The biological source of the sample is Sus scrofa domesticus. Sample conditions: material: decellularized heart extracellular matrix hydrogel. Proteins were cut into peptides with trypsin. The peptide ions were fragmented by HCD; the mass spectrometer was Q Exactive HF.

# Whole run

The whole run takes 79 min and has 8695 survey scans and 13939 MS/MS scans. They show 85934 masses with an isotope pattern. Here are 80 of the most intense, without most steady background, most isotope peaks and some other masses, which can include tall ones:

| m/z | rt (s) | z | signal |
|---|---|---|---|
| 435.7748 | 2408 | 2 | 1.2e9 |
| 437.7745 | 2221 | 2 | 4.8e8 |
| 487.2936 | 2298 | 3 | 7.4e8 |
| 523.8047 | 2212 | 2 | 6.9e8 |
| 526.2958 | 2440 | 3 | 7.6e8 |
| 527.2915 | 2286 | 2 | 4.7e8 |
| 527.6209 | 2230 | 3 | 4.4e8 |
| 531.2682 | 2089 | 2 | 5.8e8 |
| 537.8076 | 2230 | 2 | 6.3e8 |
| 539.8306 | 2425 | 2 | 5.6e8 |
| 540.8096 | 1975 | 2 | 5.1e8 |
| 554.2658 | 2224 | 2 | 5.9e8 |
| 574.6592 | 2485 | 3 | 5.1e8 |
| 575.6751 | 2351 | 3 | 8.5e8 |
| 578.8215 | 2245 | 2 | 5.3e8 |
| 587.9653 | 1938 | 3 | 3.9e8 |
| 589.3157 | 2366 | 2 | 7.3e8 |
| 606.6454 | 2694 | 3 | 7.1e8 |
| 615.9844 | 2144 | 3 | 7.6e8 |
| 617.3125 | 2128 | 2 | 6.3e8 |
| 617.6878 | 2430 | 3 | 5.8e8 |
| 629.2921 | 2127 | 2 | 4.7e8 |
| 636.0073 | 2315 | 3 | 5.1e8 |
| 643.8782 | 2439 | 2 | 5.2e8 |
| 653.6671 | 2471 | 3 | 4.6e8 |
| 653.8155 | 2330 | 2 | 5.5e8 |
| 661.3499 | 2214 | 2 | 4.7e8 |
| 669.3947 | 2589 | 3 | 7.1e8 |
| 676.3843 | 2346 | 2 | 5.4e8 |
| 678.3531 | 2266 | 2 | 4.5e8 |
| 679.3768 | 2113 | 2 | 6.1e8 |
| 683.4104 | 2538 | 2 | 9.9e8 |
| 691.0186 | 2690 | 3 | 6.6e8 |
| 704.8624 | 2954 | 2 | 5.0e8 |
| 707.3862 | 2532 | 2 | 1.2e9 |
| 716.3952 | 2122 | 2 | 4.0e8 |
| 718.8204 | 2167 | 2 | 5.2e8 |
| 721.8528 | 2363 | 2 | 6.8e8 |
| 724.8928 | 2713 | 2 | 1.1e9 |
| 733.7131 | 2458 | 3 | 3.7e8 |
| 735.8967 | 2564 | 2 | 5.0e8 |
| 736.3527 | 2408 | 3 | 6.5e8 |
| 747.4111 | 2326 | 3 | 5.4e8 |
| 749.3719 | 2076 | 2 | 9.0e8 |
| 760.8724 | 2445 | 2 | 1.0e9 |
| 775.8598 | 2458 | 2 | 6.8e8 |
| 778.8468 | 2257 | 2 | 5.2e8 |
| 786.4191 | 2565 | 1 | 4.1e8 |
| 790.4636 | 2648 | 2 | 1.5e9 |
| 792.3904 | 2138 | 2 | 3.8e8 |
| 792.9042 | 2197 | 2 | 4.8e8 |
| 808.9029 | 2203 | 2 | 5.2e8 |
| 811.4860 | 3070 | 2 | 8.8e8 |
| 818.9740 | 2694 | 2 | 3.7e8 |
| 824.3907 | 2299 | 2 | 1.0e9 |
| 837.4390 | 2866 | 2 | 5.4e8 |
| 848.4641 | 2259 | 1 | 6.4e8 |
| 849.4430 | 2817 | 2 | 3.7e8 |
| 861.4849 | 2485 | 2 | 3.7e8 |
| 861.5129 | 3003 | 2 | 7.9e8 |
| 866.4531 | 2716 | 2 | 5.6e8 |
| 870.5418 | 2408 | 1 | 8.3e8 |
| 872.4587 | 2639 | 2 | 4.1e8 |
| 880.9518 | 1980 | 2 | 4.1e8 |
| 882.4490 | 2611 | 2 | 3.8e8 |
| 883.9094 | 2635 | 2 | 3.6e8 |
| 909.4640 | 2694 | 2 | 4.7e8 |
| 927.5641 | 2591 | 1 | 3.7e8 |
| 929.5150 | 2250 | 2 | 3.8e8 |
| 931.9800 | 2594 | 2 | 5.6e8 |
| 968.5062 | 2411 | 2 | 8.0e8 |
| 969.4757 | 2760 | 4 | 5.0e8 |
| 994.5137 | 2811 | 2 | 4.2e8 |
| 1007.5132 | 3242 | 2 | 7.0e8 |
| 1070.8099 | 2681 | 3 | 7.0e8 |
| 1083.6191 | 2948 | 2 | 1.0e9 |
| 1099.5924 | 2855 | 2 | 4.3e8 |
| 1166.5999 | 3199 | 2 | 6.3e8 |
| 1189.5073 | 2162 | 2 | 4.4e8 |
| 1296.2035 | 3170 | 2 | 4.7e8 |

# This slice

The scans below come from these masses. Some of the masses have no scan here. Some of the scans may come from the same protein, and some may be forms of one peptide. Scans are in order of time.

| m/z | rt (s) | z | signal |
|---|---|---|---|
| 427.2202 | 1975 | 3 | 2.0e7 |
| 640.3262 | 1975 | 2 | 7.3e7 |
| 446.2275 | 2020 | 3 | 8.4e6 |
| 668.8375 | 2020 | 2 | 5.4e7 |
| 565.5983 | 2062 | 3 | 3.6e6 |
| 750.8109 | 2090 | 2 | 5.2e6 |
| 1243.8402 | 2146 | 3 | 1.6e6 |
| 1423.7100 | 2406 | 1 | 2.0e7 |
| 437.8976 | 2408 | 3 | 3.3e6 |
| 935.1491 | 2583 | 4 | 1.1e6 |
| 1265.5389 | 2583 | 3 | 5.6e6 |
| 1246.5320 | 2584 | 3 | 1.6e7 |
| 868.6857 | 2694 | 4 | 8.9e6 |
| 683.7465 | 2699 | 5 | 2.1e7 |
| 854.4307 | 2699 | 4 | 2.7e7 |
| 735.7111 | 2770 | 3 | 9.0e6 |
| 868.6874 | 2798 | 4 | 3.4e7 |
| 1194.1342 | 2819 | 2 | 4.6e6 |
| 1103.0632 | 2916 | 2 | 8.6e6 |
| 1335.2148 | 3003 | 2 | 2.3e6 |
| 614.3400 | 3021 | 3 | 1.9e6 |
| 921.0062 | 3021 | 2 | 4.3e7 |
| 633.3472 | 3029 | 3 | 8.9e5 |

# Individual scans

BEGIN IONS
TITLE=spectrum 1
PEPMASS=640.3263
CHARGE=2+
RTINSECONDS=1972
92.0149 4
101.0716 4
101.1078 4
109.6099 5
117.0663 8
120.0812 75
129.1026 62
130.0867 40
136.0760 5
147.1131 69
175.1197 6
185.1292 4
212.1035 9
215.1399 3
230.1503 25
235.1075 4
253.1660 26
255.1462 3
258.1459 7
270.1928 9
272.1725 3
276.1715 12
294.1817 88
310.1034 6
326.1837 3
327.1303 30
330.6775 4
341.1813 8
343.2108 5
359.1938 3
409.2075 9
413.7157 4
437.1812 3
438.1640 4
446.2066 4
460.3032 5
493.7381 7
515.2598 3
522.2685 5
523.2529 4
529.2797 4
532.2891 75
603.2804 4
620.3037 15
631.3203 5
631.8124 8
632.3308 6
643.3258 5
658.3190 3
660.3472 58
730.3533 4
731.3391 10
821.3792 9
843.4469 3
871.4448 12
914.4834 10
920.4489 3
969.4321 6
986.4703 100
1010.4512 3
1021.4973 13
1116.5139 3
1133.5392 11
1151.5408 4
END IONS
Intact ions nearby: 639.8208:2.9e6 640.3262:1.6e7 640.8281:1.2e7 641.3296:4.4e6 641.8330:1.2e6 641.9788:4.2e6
Proposed sequence: LRFDQPNDFK
Reliability: high
Interpreted peaks:
| m/z | ion |
|---|---|
| 986.4703 | b8 |
| 294.1817 | y2 |
| 532.2891 | b4 |
| 120.0812 | immonium F |
| 147.1131 | y1 |
| 129.1026 | y1-H2O |
| 660.3472 | b5 |
| 130.0867 | y1-NH3 |
| 327.1303 | internal PND |
| 253.1660 | b2-NH3 |
| 620.3037 | y5 |
| 871.4448 | b7 |
| 276.1715 | y2-H2O |
| 1133.5392 | b9 |
| 731.3391 | y6-NH3 |
| 212.1035 | internal PN |
| 270.1928 | b2 |
| 409.2075 | y3 |
| 631.8124 | precursor-NH3++ |
| 493.7381 | b8++ |
| 631.3203 | precursor-H2O++ |
| 643.3258 | b5-NH3 |
| 523.2529 | y4 |
| 603.2804 | y5-NH3 |
| 330.6775 | b5++ |
| 730.3533 | y6-H2O |
| 101.0716 | immonium Q |
| 101.1078 | immonium K |
| 1010.4512 | y8 |
| 843.4469 | a7 |
| 515.2598 | b4-NH3 |
| 1116.5139 | b9-NH3 |

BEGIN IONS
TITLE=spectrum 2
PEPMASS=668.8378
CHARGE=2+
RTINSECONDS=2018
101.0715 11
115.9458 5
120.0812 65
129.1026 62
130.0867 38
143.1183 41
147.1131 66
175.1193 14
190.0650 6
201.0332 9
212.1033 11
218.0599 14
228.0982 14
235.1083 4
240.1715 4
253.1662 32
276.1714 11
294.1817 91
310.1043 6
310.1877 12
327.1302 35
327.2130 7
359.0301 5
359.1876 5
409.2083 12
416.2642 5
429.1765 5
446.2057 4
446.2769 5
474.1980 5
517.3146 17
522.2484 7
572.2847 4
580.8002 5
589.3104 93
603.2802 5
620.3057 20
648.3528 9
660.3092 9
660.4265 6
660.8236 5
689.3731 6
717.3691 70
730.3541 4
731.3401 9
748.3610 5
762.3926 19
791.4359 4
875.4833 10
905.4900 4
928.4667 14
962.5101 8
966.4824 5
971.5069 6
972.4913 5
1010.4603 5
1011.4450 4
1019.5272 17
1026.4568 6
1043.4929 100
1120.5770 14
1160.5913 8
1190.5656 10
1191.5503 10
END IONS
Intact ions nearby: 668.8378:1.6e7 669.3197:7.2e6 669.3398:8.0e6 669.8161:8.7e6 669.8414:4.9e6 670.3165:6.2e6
Compared with scan 1, this peptide measures about 57.02 Da heavier. The peaks in common include that scan's y1, y2, y3, y5 and y8. Moved by the same mass, divided by the ion's charge: scan 1's b2 to 327.2130, b4 to 589.3104, b5 to 717.3691, b5++ to 359.1876, b7 to 928.4667.
Proposed sequence: [+57.0215]-LRFDQPNDFK
Reliability: medium
Interpreted peaks:
| m/z | ion |
|---|---|
| 1043.4929 | b8 |
| 589.3104 | b4 |
| 294.1817 | y2 |
| 717.3691 | b5 |
| 147.1131 | y1 |
| 120.0812 | immonium F |
| 129.1026 | y1-H2O |
| 143.1183 | a1 |
| 130.0867 | y1-NH3 |
| 327.1302 | internal PND |
| 620.3057 | y5 |
| 928.4667 | b7 |
| 310.1877 | b2-NH3 |
| 409.2083 | y3 |
| 212.1033 | internal PN |
| 101.0715 | immonium Q |
| 276.1714 | y2-H2O |
| 1190.5656 | b9 |
| 731.3401 | y6-NH3 |
| 327.2130 | b2 |
| 522.2484 | b8++ |
| 689.3731 | a5 |
| 1026.4568 | b8-NH3 |
| 359.1876 | b5++ |
| 474.1980 | internal PNDF |
| 603.2802 | y5-NH3 |
| 1010.4603 | y8 |
| 748.3610 | y6 |
| 572.2847 | b4-NH3 |
| 730.3541 | y6-H2O |

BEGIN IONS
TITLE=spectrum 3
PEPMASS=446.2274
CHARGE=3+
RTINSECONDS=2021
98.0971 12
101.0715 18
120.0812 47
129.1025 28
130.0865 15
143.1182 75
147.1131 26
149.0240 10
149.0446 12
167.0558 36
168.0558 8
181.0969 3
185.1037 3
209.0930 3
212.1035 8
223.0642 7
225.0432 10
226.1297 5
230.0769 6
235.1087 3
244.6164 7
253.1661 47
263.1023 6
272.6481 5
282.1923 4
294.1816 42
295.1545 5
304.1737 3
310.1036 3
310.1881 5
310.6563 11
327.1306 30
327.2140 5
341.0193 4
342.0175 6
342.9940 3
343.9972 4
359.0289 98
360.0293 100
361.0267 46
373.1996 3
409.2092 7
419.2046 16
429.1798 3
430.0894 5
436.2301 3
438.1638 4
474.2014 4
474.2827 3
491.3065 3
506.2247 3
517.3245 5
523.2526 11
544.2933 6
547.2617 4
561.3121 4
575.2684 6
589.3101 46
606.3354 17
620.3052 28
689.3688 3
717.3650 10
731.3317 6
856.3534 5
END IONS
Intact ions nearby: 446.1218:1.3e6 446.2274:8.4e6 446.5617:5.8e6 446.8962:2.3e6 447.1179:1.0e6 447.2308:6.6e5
Relative to scan 1, the neutral mass is about 57.02 Da heavier. Recurring here: scan 1's y1, y2, y3, y4 and y5. Moved by the same mass: scan 1's b2 to 327.2140, b4 to 589.3101, b5 to 717.3650.
Proposed sequence: [+57.0215]-LRFDQPNDFK
Reliability: medium
Interpreted peaks:
| m/z | ion |
|---|---|
| 143.1182 | a1 |
| 120.0812 | immonium F |
| 589.3101 | b4 |
| 294.1816 | y2 |
| 327.1306 | internal PND |
| 129.1025 | y1-H2O |
| 620.3052 | y5 |
| 147.1131 | y1 |
| 101.0715 | immonium Q |
| 419.2046 | internal RFD |
| 130.0865 | y1-NH3 |
| 310.6563 | y5++ |
| 523.2526 | y4 |
| 717.3650 | b5 |
| 409.2092 | y3 |
| 731.3317 | y6-NH3 |
| 575.2684 | y9-NH3++ |
| 310.1881 | b2-NH3 |
| 327.2140 | b2 |
| 474.2014 | internal PNDF |
| 547.2617 | internal RFDQ |
| 561.3121 | a4 |
| 506.2247 | y4-NH3 |
| 689.3688 | a5 |
| 474.2827 | b3 |

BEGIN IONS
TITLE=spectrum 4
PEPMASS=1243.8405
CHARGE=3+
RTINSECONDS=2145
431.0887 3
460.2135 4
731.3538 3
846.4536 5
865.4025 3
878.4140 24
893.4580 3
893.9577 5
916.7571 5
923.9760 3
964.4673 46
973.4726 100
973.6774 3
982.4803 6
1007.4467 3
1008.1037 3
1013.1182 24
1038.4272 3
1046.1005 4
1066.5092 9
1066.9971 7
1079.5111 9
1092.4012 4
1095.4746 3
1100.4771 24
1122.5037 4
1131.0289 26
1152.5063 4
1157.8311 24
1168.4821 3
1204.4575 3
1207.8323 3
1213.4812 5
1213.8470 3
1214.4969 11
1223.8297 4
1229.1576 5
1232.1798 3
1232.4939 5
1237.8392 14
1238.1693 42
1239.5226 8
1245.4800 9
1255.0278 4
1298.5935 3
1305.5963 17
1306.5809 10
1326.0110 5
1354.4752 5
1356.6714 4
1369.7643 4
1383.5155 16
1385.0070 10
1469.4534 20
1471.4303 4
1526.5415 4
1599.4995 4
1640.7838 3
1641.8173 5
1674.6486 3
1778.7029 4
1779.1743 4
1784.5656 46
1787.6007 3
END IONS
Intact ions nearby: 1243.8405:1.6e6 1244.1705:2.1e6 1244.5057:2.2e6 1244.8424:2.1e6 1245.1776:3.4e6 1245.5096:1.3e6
Proposed sequence: C[+39.9949]DGDFDC[+57.0215]EDRTDEADC[+57.0215]PVKRPEDVC[+57.0215]GPTQFR
Reliability: very low
Interpreted peaks:
| m/z | ion |
|---|---|
| 973.4726 | y16++ |
| 1784.5656 | b15 |
| 964.4673 | y8 |
| 1238.1693 | precursor-NH3+++ |
| 1131.0289 | y19++ |
| 1157.8311 | y29+++ |
| 1469.4534 | b12 |
| 1305.5963 | y11 |
| 1383.5155 | b23++ |
| 1237.8392 | precursor-H2O+++ |
| 1079.5111 | y9 |
| 1066.5092 | y18++ |
| 1326.0110 | b22++ |
| 893.9577 | y15++ M+1 |
| 1122.5037 | y19-NH3++ |
| 1204.4575 | b20-NH3++ |
| 893.4580 | y15++ |
| 431.0887 | b4 |
| 731.3538 | y12++ |
| 865.4025 | y7 |

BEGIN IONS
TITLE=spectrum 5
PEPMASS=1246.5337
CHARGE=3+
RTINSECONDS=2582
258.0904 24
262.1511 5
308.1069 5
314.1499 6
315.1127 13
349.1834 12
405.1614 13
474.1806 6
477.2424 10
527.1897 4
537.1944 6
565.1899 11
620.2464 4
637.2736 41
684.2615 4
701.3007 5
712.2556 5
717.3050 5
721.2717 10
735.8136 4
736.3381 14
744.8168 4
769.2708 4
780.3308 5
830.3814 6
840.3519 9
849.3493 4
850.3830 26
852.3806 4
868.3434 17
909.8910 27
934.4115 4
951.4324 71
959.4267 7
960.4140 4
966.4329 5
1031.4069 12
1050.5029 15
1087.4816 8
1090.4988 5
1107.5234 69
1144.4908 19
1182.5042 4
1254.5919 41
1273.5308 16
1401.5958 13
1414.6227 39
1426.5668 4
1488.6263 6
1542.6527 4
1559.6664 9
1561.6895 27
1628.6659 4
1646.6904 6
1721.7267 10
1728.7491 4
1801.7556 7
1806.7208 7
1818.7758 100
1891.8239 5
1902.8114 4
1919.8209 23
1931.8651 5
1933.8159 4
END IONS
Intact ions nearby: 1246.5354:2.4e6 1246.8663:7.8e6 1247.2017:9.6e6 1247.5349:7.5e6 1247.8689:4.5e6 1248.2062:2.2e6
Proposed sequence: GPC[+57.0215]PDGHFYLEQSASC[+57.0215]LPC[+57.0215]FC[+57.0215]FGVTNVC[+57.0215]QSSR
Reliability: high
Interpreted peaks:
| m/z | ion |
|---|---|
| 1818.7758 | y15 |
| 951.4324 | y8 |
| 1107.5234 | y10 |
| 1254.5919 | y11 |
| 637.2736 | y5 |
| 1414.6227 | y12 |
| 909.8910 | y15++ |
| 1561.6895 | y13 |
| 850.3830 | y7 |
| 258.0904 | internal PC[+57.0215] |
| 1919.8209 | b17 |
| 1144.4908 | b10 |
| 868.3434 | b8 |
| 1273.5308 | b11 |
| 1050.5029 | y9 |
| 736.3381 | y6 |
| 405.1614 | internal PC[+57.0215]F |
| 1401.5958 | b12 |
| 315.1127 | b3 |
| 1031.4069 | b9 |
| 349.1834 | y3 |
| 565.1899 | internal PC[+57.0215]FC[+57.0215] |
| 477.2424 | y4 |
| 721.2717 | b7 |
| 1721.7267 | y14 |
| 840.3519 | a8 |
| 1559.6664 | b14 |
| 1801.7556 | y15-NH3 |
| 1806.7208 | b16 |
| 1488.6263 | b13 |
| 1646.6904 | b15 |
| 1891.8239 | a17 |
| 712.2556 | internal PC[+57.0215]FC[+57.0215]F |
| 780.3308 | b14++ |
| 1931.8651 | y16 |
| 966.4329 | y16++ |
| 701.3007 | b12++ |
| 1090.4988 | y10-NH3 |
| 262.1511 | y2 |
| 717.3050 | internal PDGHFY |
| 308.1069 | internal C[+57.0215]F |
| 960.4140 | b17++ |
| 735.8136 | b13-H2O++ |
| 744.8168 | b13++ |
| 620.2464 | y5-NH3 |
| 934.4115 | y8-NH3 |
| 527.1897 | b5 |

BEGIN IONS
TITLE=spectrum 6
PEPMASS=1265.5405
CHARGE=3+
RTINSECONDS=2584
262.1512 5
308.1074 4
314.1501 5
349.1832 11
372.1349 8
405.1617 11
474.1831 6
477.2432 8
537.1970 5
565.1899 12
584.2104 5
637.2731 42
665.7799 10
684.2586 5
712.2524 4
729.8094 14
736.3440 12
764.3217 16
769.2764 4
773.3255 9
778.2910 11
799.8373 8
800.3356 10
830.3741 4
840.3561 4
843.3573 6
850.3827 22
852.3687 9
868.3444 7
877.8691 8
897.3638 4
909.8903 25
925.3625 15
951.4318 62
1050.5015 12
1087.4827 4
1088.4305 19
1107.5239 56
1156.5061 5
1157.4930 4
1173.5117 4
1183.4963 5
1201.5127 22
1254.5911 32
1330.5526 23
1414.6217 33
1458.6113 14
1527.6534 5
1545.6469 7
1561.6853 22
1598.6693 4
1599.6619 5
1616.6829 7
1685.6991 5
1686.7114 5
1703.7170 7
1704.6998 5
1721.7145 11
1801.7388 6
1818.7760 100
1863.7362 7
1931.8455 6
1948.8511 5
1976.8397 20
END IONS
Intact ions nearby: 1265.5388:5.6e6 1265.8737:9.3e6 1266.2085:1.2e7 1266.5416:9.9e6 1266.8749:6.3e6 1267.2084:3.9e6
Proposed sequence: [+57.0215]-GPC[+57.0215]PDGHFYLEQSASC[+57.0215]LPC[+57.0215]FC[+57.0215]FGVTNVC[+57.0215]QSSR
Reliability: low
Other candidates: GPC[+57.0215]PDGH[+57.0215]FYLEQSASC[+57.0215]LPC[+57.0215]FC[+57.0215]FGVTNVC[+57.0215]QSSR [very low]
Too few site-determining ions to place the modification firmly.
Interpreted peaks under the best match:
| m/z | ion |
|---|---|
| 1818.7760 | y15 |
| 951.4318 | y8 |
| 1107.5239 | y10 |
| 637.2731 | y5 |
| 1414.6217 | y12 |
| 1254.5911 | y11 |
| 909.8903 | y15++ |
| 1330.5526 | b11 |
| 1201.5127 | b10 |
| 850.3827 | y7 |
| 1561.6853 | y13 |
| 1976.8397 | b17 |
| 1088.4305 | b9 |
| 764.3217 | b13-H2O++ |
| 925.3625 | b8 |
| 729.8094 | b12++ |
| 1458.6113 | b12 |
| 565.1899 | internal PC[+57.0215]FC[+57.0215] |
| 736.3440 | y6 |
| 1050.5015 | y9 |
| 405.1617 | internal PC[+57.0215]F |
| 778.2910 | b7 |
| 349.1832 | y3 |
| 1721.7145 | y14 |
| 665.7799 | b11++ |
| 800.3356 | b14-NH3++ |
| 852.3687 | b15++ |
| 773.3255 | b13++ |
| 477.2432 | y4 |
| 372.1349 | b3 |
| 799.8373 | b14-H2O++ |
| 1616.6829 | b14 |
| 1863.7362 | b16 |
| 1703.7170 | b15 |
| 1545.6469 | b13 |
| 1931.8455 | y16 |
| 843.3573 | b15-H2O++ |
| 1801.7388 | y15-NH3 |
| 1704.6998 | y14-NH3 |
| 262.1512 | y2 |
| 1183.4963 | b10-H2O |
| 1686.7114 | b15-H2O M+1 |
| 584.2104 | b5 |
| 1685.6991 | b15-H2O |
| 1599.6619 | b14-NH3 |
| 769.2764 | internal PC[+57.0215]FC[+57.0215]FG |
| 1173.5117 | a10 |
| 308.1074 | internal C[+57.0215]F |
| 897.3638 | a8 |
| 1598.6693 | b14-H2O |

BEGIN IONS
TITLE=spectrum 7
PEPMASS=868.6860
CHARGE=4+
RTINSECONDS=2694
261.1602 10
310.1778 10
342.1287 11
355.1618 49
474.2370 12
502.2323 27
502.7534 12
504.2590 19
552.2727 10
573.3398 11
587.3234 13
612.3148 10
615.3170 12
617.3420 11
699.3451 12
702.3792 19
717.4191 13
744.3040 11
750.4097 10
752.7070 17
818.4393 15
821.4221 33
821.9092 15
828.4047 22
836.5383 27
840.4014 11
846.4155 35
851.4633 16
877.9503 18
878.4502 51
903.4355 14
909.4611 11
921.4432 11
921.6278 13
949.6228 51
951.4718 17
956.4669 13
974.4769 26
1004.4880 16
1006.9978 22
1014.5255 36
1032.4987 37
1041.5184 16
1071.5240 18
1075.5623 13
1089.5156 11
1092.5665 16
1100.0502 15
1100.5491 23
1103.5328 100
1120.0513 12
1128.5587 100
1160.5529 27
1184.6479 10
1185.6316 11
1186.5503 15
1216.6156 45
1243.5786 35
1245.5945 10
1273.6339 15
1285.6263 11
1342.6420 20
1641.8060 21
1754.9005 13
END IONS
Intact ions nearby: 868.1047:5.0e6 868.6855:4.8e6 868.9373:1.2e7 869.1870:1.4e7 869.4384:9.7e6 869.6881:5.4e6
Proposed sequence: FLVHDSFWALPEQFLGNKVDSYGGFLH[+57.0215]YK
Reliability: fairly high
Interpreted peaks:
| m/z | ion |
|---|---|
| 1103.5328 | b9 |
| 1128.5587 | y9 |
| 878.4502 | y7 |
| 355.1618 | internal PEQ |
| 1216.6156 | b10 |
| 1032.4987 | b8 |
| 846.4155 | b7 |
| 1243.5786 | y10 |
| 821.4221 | y6 |
| 502.2323 | internal PEQF |
| 828.4047 | b7-H2O |
| 1006.9978 | y17-NH3++ |
| 1641.8060 | y14 |
| 1342.6420 | y11 |
| 504.2590 | y3 |
| 1071.5240 | y18-NH3++ |
| 877.9503 | y15++ |
| 752.7070 | y19+++ |
| 951.4718 | y16++ |
| 1041.5184 | y8 |
| 903.4355 | b24+++ |
| 1754.9005 | y15 |
| 615.3170 | internal PEQFL |
| 1120.0513 | y19-NH3++ |
| 699.3451 | b6 |
| 617.3420 | y4 |
| 310.1778 | y2 |
| 552.2727 | b9++ |
| 612.3148 | b5 |
| 261.1602 | b2 |

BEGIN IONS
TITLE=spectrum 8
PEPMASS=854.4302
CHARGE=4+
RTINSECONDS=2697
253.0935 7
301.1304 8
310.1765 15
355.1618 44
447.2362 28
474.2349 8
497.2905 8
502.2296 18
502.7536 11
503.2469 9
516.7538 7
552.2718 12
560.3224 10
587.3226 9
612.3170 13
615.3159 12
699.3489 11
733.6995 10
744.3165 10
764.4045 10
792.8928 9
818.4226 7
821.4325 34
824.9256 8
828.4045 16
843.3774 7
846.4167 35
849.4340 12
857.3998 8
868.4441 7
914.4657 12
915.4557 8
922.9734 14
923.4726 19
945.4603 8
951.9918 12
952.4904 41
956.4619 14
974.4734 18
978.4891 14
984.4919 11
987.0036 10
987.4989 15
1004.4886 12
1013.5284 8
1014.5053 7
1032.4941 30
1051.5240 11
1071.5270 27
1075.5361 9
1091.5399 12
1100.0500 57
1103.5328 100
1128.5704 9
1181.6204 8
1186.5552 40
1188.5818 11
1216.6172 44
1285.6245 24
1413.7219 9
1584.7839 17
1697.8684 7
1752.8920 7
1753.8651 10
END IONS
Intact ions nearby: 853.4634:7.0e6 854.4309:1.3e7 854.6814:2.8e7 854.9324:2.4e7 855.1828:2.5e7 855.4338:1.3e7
Relative to scan 7, the neutral mass is about 57.02 Da lighter. Shared peaks include scan 7's b5, b6, b7, b8, b9, b9++, b10 and y2. Moved by the same mass: scan 7's y3 to 447.2362, y4 to 560.3224, y6 to 764.4045, y7 to 821.4325, y8 to 984.4919.
Proposed sequence: FLVHDSFWALPEQFLGNKVDSYGGFLHYK
Reliability: high
Interpreted peaks:
| m/z | ion |
|---|---|
| 1103.5328 | b9 |
| 1100.0500 | y19++ |
| 355.1618 | internal PEQ |
| 1216.6172 | b10 |
| 1186.5552 | y10 |
| 846.4167 | b7 |
| 821.4325 | y7 |
| 1032.4941 | b8 |
| 447.2362 | y3 |
| 1071.5270 | y9 |
| 1285.6245 | y11 |
| 923.4726 | y16++ M+1 |
| 502.2296 | internal PEQF |
| 1584.7839 | y14 |
| 828.4045 | b7-H2O |
| 310.1765 | y2 |
| 987.4989 | y17++ M+1 |
| 922.9734 | y16++ |
| 978.4891 | y17-NH3++ |
| 612.3170 | b5 |
| 849.4340 | y15++ |
| 552.2718 | b9++ |
| 914.4657 | y16-NH3++ |
| 615.3159 | internal PEQFL |
| 1091.5399 | y19-NH3++ |
| 984.4919 | y8 |
| 1051.5240 | y18++ |
| 699.3489 | b6 |
| 764.4045 | y6 |
| 560.3224 | y4 |
| 733.6995 | y19+++ |
| 987.0036 | y17++ |
| 792.8928 | y14++ |
| 1413.7219 | y12 |
| 1075.5361 | a9 |
| 301.1304 | internal HY |
| 497.2905 | b4 |
| 818.4226 | a7 |
| 1697.8684 | y15 |
| 253.0935 | internal HD |
| 516.7538 | b8++ |

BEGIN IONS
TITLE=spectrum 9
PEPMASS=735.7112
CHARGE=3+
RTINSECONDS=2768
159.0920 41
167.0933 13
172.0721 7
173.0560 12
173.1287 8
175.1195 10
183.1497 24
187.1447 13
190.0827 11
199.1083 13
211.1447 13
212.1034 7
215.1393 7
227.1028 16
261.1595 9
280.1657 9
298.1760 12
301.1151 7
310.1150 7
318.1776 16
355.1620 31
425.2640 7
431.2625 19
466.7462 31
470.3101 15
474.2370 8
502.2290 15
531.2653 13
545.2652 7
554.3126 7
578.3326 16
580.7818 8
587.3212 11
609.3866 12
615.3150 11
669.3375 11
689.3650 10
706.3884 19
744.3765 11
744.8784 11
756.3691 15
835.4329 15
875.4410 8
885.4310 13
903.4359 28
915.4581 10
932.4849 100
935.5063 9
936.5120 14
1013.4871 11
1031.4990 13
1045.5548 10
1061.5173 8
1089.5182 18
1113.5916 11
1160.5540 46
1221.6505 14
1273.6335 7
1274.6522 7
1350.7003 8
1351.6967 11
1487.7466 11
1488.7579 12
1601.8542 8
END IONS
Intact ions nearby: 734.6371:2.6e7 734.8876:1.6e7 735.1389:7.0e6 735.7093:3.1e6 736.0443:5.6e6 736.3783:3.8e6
Proposed sequence: FLVH[+57.0215]DSFWALPEQFLGNK
Reliability: low
Other candidates: [+57.0215]-FLVHDSFWALPEQFLGNK [very low]
Too few site-determining ions to place the modification firmly.
Interpreted peaks under the best match:
| m/z | ion |
|---|---|
| 932.4849 | y8 |
| 1160.5540 | b9 |
| 159.0920 | immonium W |
| 355.1620 | internal PEQ |
| 466.7462 | y8++ |
| 903.4359 | b7 |
| 183.1497 | internal LP-CO |
| 706.3884 | y6 |
| 431.2625 | y4 |
| 1089.5182 | b8 |
| 578.3326 | y5 |
| 318.1776 | y3 |
| 227.1028 | internal PE |
| 756.3691 | b6 |
| 835.4329 | y7 |
| 502.2290 | internal PEQF |
| 211.1447 | internal LP |
| 885.4310 | b7-H2O |
| 199.1083 | internal PE-CO |
| 615.3150 | internal PEQFL |
| 669.3375 | b5 |
| 689.3650 | y6-NH3 |
| 915.4581 | y8-NH3 |
| 261.1595 | b2 |
| 580.7818 | b9++ |
| 875.4410 | a7 |
| 1061.5173 | a8 |
| 310.1150 | internal H[+57.0215]D |
| 172.0721 | internal GN |
| 554.3126 | b4 |
| 545.2652 | b8++ |
| 1273.6335 | b10 |

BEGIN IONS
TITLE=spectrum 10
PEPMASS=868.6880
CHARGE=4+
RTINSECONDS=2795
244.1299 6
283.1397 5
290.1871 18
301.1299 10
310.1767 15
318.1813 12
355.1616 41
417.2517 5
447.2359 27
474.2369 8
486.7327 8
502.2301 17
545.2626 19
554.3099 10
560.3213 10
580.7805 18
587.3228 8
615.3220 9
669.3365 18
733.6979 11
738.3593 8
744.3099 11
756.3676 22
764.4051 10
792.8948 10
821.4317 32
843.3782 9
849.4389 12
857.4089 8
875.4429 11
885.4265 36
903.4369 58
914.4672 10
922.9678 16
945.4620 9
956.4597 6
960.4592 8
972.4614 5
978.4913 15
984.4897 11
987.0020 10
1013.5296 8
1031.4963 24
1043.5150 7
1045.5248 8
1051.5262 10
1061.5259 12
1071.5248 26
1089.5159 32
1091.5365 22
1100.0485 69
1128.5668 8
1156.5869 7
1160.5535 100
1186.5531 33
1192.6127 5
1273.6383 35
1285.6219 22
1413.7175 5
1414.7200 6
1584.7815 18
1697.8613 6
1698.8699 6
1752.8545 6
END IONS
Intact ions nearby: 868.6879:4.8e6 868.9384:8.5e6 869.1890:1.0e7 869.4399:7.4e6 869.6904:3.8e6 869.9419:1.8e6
Compared with scan 8, the neutral mass is about 57.03 Da heavier. Recurring here: scan 8's y14++, y15, y15++, y16++, y17++, y18++, y19++ and y19+++. Shifted by that mass: that scan's b4 to 554.3099, b5 to 669.3365, b6 to 756.3676, b7 to 903.4369, b8 to 1089.5159.
Proposed sequence: [+57.0215]-FLVHDSFWALPEQFLGNKVDSYGGFLHYK
Reliability: medium
Interpreted peaks:
| m/z | ion |
|---|---|
| 1160.5535 | b9 |
| 1100.0485 | y19++ |
| 903.4369 | b7 |
| 355.1616 | internal PEQ |
| 885.4265 | b7-H2O |
| 1273.6383 | b10 |
| 1186.5531 | y10 |
| 1089.5159 | b8 |
| 821.4317 | y7 |
| 447.2359 | y3 |
| 1071.5248 | y9 |
| 1091.5365 | y19-NH3++ |
| 756.3676 | b6 |
| 1285.6219 | y11 |
| 545.2626 | b8++ |
| 1584.7815 | y14 |
| 290.1871 | a2 |
| 669.3365 | b5 |
| 580.7805 | b9++ |
| 502.2301 | internal PEQF |
| 922.9678 | y16++ |
| 310.1767 | y2 |
| 978.4913 | y17-NH3++ |
| 1061.5259 | a8 |
| 849.4389 | y15++ |
| 318.1813 | b2 |
| 984.4897 | y8 |
| 733.6979 | y19+++ |
| 875.4429 | a7 |
| 301.1299 | internal HY |
| 764.4051 | y6 |
| 560.3213 | y4 |
| 554.3099 | b4 |
| 1051.5262 | y18++ |
| 792.8948 | y14++ |
| 987.0020 | y17++ |
| 738.3593 | b6-H2O |
| 1156.5869 | y20++ |
| 1414.7200 | y12 M+1 |
| 1698.8699 | y15 M+1 |
| 1697.8613 | y15 |
| 417.2517 | b3 |
| 1413.7175 | y12 |

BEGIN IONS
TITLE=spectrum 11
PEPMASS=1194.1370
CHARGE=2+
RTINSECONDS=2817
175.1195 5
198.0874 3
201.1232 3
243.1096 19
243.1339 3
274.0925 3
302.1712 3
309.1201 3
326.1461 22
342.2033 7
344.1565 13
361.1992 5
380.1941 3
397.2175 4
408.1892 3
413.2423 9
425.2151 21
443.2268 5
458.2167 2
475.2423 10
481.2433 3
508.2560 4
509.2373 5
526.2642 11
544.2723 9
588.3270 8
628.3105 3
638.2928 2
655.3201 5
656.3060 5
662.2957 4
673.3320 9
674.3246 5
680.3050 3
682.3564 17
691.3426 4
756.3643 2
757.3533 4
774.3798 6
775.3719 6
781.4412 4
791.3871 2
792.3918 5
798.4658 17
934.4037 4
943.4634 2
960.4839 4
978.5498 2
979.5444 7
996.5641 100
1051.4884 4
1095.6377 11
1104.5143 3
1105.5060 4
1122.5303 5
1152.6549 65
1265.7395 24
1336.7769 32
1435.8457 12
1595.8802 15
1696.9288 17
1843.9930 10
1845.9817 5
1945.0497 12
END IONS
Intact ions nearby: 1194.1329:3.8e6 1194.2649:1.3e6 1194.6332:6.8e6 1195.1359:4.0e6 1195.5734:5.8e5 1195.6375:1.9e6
Proposed sequence: [+57.0215]-GQTVTFTC[+57.0215]VAIGVPTPIINWR
Reliability: low
Interpreted peaks:
| m/z | ion |
|---|---|
| 996.5641 | y8 |
| 1152.6549 | y10 |
| 1336.7769 | y12 |
| 1265.7395 | y11 |
| 326.1461 | b3-H2O |
| 425.2151 | b4-H2O |
| 243.1096 | b2 |
| 798.4658 | y6 |
| 1696.9288 | y15 |
| 1595.8802 | y14 |
| 344.1565 | b3 |
| 1945.0497 | y17 |
| 1435.8457 | y13 |
| 526.2642 | b5-H2O |
| 1095.6377 | y9 |
| 1843.9930 | y16 |
| 475.2423 | y3 |
| 673.3320 | b6-H2O |
| 544.2723 | b5 |
| 588.3270 | y4 |
| 979.5444 | y8-NH3 |
| 774.3798 | b7-H2O |
| 1122.5303 | b10 |
| 792.3918 | b7 |
| 443.2268 | b4 |
| 361.1992 | y2 |
| 175.1195 | y1 |
| 1105.5060 | b10-NH3 |
| 691.3426 | b6 |
| 781.4412 | y6-NH3 |
| 1051.4884 | b9 |
| 934.4037 | b8-H2O |
| 1104.5143 | b10-H2O |
| 302.1712 | internal TVT |
| 201.1232 | internal TV |
| 458.2167 | y3-NH3 |
| 978.5498 | y8-H2O |

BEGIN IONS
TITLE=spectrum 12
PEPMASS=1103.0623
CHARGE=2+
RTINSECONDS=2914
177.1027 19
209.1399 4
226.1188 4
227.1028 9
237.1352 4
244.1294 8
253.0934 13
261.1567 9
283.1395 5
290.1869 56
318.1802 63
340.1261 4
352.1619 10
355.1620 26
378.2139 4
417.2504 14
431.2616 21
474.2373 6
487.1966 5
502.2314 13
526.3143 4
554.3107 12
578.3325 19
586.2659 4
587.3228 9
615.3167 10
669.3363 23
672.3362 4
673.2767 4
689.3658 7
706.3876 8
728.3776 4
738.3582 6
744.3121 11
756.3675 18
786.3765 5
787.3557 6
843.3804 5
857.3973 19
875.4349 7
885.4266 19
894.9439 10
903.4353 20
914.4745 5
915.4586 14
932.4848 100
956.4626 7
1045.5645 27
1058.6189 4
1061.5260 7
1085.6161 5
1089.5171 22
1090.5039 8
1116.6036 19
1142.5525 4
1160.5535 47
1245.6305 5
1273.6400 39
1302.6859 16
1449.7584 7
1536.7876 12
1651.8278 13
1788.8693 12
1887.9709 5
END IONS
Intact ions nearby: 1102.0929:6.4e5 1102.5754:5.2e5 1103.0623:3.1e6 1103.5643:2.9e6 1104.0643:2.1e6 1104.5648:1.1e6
Proposed sequence: [+57.0215]-FLVHDSFWALPEQFLGNK
Reliability: medium
Interpreted peaks:
| m/z | ion |
|---|---|
| 932.4848 | y8 |
| 318.1802 | b2 |
| 290.1869 | a2 |
| 1160.5535 | b9 |
| 1273.6400 | b10 |
| 1045.5645 | y9 |
| 355.1620 | internal PEQ |
| 669.3363 | b5 |
| 1089.5171 | b8 |
| 431.2616 | y4 |
| 903.4353 | b7 |
| 1116.6036 | y10 |
| 578.3325 | y5 |
| 885.4266 | b7-H2O |
| 177.1027 | a1 |
| 756.3675 | b6 |
| 1302.6859 | y11 |
| 417.2504 | b3 |
| 915.4586 | y8-NH3 |
| 253.0934 | internal HD |
| 502.2314 | internal PEQF |
| 1651.8278 | y14 |
| 554.3107 | b4 |
| 1788.8693 | y15 |
| 1536.7876 | y13 |
| 894.9439 | y15++ |
| 352.1619 | internal VHD |
| 615.3167 | internal PEQFL |
| 227.1028 | internal PE |
| 261.1567 | y2 |
| 706.3876 | y6 |
| 244.1294 | y2-NH3 |
| 1061.5260 | a8 |
| 1449.7584 | y12 |
| 689.3658 | y6-NH3 |
| 738.3582 | b6-H2O |
| 914.4745 | y8-H2O |
| 487.1966 | internal HDSF |
| 237.1352 | internal VH |
| 526.3143 | a4 |
| 340.1261 | internal HDS |
| 209.1399 | internal VH-CO |
| 728.3776 | a6 |
| 672.3362 | internal PEQFLG |
| 1142.5525 | b9-H2O |

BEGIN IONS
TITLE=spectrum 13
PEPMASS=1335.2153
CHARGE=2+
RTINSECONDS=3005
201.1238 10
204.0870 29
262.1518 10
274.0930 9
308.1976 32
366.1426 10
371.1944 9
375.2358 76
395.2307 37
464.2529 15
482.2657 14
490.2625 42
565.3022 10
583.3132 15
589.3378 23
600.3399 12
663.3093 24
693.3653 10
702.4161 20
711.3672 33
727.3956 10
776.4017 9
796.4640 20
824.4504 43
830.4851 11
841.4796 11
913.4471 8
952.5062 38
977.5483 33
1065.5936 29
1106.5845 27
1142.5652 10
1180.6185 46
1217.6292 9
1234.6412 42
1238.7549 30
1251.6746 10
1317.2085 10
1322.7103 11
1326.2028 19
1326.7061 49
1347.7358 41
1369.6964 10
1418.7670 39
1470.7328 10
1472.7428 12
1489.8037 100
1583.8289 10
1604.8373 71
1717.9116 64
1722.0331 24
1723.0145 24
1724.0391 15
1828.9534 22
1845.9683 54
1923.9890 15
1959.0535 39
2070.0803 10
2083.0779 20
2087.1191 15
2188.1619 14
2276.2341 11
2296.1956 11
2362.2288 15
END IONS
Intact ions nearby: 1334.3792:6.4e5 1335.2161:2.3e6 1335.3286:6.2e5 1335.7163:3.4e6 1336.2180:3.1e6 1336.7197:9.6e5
Proposed sequence: PPLSSTQLQIDAALQEFQLVDLSR
Reliability: high
Interpreted peaks:
| m/z | ion |
|---|---|
| 1489.8037 | y13 |
| 375.2358 | y3 |
| 1604.8373 | y14 |
| 1717.9116 | y15 |
| 1845.9683 | y16 |
| 1326.7061 | precursor-NH3++ |
| 1180.6185 | b11 |
| 824.4504 | b8 |
| 490.2625 | y4 |
| 1234.6412 | y10 |
| 1347.7358 | y11 |
| 1418.7670 | y12 |
| 1959.0535 | y17 |
| 952.5062 | b9 |
| 395.2307 | b4 |
| 711.3672 | b7 |
| 977.5483 | y8 |
| 308.1976 | b3 |
| 1065.5936 | b10 |
| 1106.5845 | y9 |
| 589.3378 | y5 |
| 1828.9534 | y16-NH3 |
| 702.4161 | y6 |
| 1326.2028 | precursor-H2O++ |
| 2362.2288 | y21 |
| 583.3132 | b6 |
| 2087.1191 | y18 |
| 464.2529 | b5-H2O |
| 482.2657 | b5 |
| 2188.1619 | y19 |
| 1322.7103 | b13 |
| 830.4851 | y7 |
| 565.3022 | b6-H2O |
| 1251.6746 | b12 |
| 262.1518 | y2 |
| 2070.0803 | y18-NH3 |
| 201.1238 | internal LS |
| 693.3653 | b7-H2O |
| 1217.6292 | y10-NH3 |
| 371.1944 | internal LQE |

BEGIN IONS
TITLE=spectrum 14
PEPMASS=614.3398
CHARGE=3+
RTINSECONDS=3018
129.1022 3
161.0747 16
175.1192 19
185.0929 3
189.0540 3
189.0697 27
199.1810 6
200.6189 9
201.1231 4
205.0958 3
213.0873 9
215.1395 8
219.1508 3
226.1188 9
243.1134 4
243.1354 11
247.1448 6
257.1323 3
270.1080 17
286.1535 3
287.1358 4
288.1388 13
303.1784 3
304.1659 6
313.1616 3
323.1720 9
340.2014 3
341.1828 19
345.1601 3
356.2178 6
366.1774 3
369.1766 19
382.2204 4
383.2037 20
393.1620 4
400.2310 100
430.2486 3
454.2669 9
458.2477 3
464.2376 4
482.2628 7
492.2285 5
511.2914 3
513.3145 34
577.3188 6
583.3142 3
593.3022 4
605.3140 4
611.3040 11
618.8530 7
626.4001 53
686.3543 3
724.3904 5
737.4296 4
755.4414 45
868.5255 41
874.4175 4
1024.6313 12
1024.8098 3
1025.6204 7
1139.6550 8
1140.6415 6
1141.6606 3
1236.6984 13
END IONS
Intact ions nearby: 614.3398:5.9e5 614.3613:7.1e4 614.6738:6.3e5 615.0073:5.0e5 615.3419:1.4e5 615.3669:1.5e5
Proposed sequence: GMVFGIPDGVLELIPQR
Reliability: high
Interpreted peaks:
| m/z | ion |
|---|---|
| 400.2310 | y3 |
| 626.4001 | y5 |
| 755.4414 | y6 |
| 868.5255 | y7 |
| 513.3145 | y4 |
| 189.0697 | b2 |
| 383.2037 | y3-NH3 |
| 369.1766 | internal PDGV |
| 175.1192 | y1 |
| 270.1080 | internal PDG |
| 161.0747 | a2 |
| 288.1388 | b3 |
| 1236.6984 | y11 |
| 243.1354 | internal LE |
| 611.3040 | internal PDGVLE |
| 213.0873 | internal PD |
| 200.6189 | y3++ |
| 226.1188 | internal PQ |
| 1139.6550 | y10 |
| 215.1395 | internal LE-CO |
| 482.2628 | internal PDGVL |
| 618.8530 | y11++ |
| 577.3188 | a6 |
| 247.1448 | internal VF |
| 304.1659 | internal VFG |
| 356.2178 | internal LEL |
| 492.2285 | b5 |
| 201.1231 | y3++ M+1 |
| 605.3140 | b6 |
| 464.2376 | a5 |
| 874.4175 | b9 |
| 737.4296 | y6-H2O |
| 382.2204 | y3-H2O |
| 303.1784 | y2 |
| 286.1535 | y2-NH3 |
| 205.0958 | internal FG |
| 185.0929 | internal PD-CO |
| 219.1508 | internal VF-CO |

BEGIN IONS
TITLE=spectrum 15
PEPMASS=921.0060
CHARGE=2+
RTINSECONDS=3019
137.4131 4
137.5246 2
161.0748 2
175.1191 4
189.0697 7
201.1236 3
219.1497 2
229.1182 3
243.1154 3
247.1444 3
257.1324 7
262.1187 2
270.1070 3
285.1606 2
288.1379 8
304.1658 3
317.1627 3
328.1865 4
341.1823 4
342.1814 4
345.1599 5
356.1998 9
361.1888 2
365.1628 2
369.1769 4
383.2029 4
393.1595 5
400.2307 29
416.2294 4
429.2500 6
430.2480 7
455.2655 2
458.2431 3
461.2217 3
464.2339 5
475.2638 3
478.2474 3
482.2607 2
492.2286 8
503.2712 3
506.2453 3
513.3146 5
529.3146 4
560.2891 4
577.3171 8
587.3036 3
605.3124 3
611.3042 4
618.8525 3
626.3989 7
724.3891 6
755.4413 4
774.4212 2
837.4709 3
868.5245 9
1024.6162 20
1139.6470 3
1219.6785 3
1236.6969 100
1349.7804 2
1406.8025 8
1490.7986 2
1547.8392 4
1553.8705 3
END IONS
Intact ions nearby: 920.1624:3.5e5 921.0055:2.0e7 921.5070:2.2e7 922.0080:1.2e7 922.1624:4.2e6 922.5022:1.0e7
Same neutral mass as scan 14, in a different charge state and at about the same time. Recurring here: that scan's y3, y4, y5, y6, y7, y10, y11 and y11++.
Proposed sequence: GMVFGIPDGVLELIPQR
Reliability: high
Interpreted peaks:
| m/z | ion |
|---|---|
| 1236.6969 | y11 |
| 400.2307 | y3 |
| 1024.6162 | y9 |
| 868.5245 | y7 |
| 1406.8025 | y13 |
| 577.3171 | a6 |
| 492.2286 | b5 |
| 288.1379 | b3 |
| 189.0697 | b2 |
| 626.3989 | y5 |
| 464.2339 | a5 |
| 513.3146 | y4 |
| 755.4413 | y6 |
| 383.2029 | y3-NH3 |
| 369.1769 | internal PDGV |
| 611.3042 | internal PDGVLE |
| 175.1191 | y1 |
| 1139.6470 | y10 |
| 1553.8705 | y14 |
| 304.1658 | internal VFG |
| 247.1444 | internal VF |
| 605.3124 | b6 |
| 618.8525 | y11++ |
| 587.3036 | b6-H2O |
| 270.1070 | internal PDG |
| 1219.6785 | y11-NH3 |
| 219.1497 | internal VF-CO |
| 161.0748 | a2 |
| 1349.7804 | y12 |
| 482.2607 | internal PDGVL |

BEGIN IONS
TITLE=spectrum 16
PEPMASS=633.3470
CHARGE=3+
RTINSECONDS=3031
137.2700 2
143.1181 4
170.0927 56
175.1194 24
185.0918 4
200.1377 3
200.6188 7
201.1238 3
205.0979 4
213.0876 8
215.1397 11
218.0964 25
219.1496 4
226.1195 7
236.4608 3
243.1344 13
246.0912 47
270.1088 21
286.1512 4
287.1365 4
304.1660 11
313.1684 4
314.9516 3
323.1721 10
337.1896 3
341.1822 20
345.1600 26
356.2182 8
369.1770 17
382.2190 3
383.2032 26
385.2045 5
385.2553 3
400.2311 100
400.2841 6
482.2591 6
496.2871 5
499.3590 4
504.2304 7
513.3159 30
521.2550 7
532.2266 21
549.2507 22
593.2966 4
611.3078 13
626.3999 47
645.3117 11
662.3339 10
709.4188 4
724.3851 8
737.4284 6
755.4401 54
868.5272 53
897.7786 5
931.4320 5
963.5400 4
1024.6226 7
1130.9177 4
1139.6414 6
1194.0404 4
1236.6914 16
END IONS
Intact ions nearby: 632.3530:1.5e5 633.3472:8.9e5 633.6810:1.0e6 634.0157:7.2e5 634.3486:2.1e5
Against scan 14, this peptide measures about 57.02 Da heavier. Shared peaks include scan 14's y3, y3++, y4, y5, y6, y7, y10 and y11. Moved by the same mass: scan 14's b2 to 246.0912, b3 to 345.1600, b5 to 549.2507, b6 to 662.3339, b9 to 931.4320.
Proposed sequence: [+57.0215]-GMVFGIPDGVLELIPQR
Reliability: medium
Interpreted peaks:
| m/z | ion |
|---|---|
| 400.2311 | y3 |
| 755.4401 | y6 |
| 868.5272 | y7 |
| 246.0912 | b2 |
| 626.3999 | y5 |
| 513.3159 | y4 |
| 383.2032 | y3-NH3 |
| 345.1600 | b3 |
| 218.0964 | a2 |
| 175.1194 | y1 |
| 549.2507 | b5 |
| 270.1088 | internal PDG |
| 369.1770 | internal PDGV |
| 1236.6914 | y11 |
| 243.1344 | internal LE |
| 611.3078 | internal PDGVLE |
| 215.1397 | internal LE-CO |
| 304.1660 | internal VFG |
| 662.3339 | b6 |
| 213.0876 | internal PD |
| 356.2182 | internal LEL |
| 1024.6226 | y9 |
| 226.1195 | internal PQ |
| 521.2550 | a5 |
| 200.6188 | y3++ |
| 482.2591 | internal PDGVL |
| 737.4284 | y6-H2O |
| 1139.6414 | y10 |
| 496.2871 | y4-NH3 |
| 931.4320 | b9 |
| 286.1512 | y2-NH3 |
| 205.0979 | internal FG |
| 185.0918 | internal PD-CO |
| 382.2190 | y3-H2O |

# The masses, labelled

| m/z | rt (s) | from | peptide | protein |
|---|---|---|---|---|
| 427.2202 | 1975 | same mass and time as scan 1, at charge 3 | LRFDQPNDFK | Basement membrane-specific heparan sulfate proteoglycan core protein (A0A481BCW8) |
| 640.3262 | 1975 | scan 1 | LRFDQPNDFK | Basement membrane-specific heparan sulfate proteoglycan core protein (A0A481BCW8) |
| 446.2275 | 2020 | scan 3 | [+57.0215]-LRFDQPNDFK (uncertain) | Basement membrane-specific heparan sulfate proteoglycan core protein (A0A481BCW8), if the peptide is right |
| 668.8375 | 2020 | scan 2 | [+57.0215]-LRFDQPNDFK (uncertain) | Basement membrane-specific heparan sulfate proteoglycan core protein (A0A481BCW8), if the peptide is right |
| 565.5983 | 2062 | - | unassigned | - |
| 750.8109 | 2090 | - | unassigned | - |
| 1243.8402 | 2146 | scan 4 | C[+39.9949]DGDFDC[+57.0215]EDRTDEADC[+57.0215]PVKRPEDVC[+57.0215]GPTQFR (only a guess) | Basement membrane-specific heparan sulfate proteoglycan core protein (A0A481BCW8), if the peptide is right |
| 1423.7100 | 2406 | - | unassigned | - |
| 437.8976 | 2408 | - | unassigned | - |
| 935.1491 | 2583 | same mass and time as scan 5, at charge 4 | GPC[+57.0215]PDGHFYLEQSASC[+57.0215]LPC[+57.0215]FC[+57.0215]FGVTNVC[+57.0215]QSSR | Basement membrane-specific heparan sulfate proteoglycan core protein (A0A481BCW8) |
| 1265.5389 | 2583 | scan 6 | [+57.0215]-GPC[+57.0215]PDGHFYLEQSASC[+57.0215]LPC[+57.0215]FC[+57.0215]FGVTNVC[+57.0215]QSSR (only a guess) | Basement membrane-specific heparan sulfate proteoglycan core protein (A0A481BCW8), if the peptide is right |
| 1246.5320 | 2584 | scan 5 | GPC[+57.0215]PDGHFYLEQSASC[+57.0215]LPC[+57.0215]FC[+57.0215]FGVTNVC[+57.0215]QSSR | Basement membrane-specific heparan sulfate proteoglycan core protein (A0A481BCW8) |
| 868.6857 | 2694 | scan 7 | FLVHDSFWALPEQFLGNKVDSYGGFLH[+57.0215]YK | Basement membrane-specific heparan sulfate proteoglycan core protein (A0A481BCW8) |
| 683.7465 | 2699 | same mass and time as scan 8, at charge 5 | FLVHDSFWALPEQFLGNKVDSYGGFLHYK | Basement membrane-specific heparan sulfate proteoglycan core protein (A0A481BCW8) |
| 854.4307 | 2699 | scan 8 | FLVHDSFWALPEQFLGNKVDSYGGFLHYK | Basement membrane-specific heparan sulfate proteoglycan core protein (A0A481BCW8) |
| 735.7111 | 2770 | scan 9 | FLVH[+57.0215]DSFWALPEQFLGNK (only a guess) | Basement membrane-specific heparan sulfate proteoglycan core protein (A0A481BCW8), if the peptide is right |
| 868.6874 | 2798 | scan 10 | [+57.0215]-FLVHDSFWALPEQFLGNKVDSYGGFLHYK (uncertain) | Basement membrane-specific heparan sulfate proteoglycan core protein (A0A481BCW8), if the peptide is right |
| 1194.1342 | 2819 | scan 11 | [+57.0215]-GQTVTFTC[+57.0215]VAIGVPTPIINWR (uncertain) | Basement membrane-specific heparan sulfate proteoglycan core protein (A0A481BCW8), if the peptide is right |
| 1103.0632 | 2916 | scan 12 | [+57.0215]-FLVHDSFWALPEQFLGNK (uncertain) | Basement membrane-specific heparan sulfate proteoglycan core protein (A0A481BCW8), if the peptide is right |
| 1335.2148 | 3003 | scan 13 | PPLSSTQLQIDAALQEFQLVDLSR | Basement membrane-specific heparan sulfate proteoglycan core protein (A0A481BCW8) |
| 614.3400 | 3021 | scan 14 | GMVFGIPDGVLELIPQR | Basement membrane-specific heparan sulfate proteoglycan core protein (A0A481BCW8) |
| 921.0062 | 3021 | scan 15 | GMVFGIPDGVLELIPQR | Basement membrane-specific heparan sulfate proteoglycan core protein (A0A481BCW8) |
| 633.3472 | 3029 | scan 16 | [+57.0215]-GMVFGIPDGVLELIPQR (uncertain) | Basement membrane-specific heparan sulfate proteoglycan core protein (A0A481BCW8), if the peptide is right |

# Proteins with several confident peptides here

- Scans 1, 5, 7, 8, 13, 14 and 15: 5 peptides of Basement membrane-specific heparan sulfate proteoglycan core protein (A0A481BCW8). These scans cover residues 489-537, 545-554, 567-590 and 592-620 of its 4403 residues. Scans 2, 3, 4, 6, 9, 10, 11, 12 and 16 may belong here too.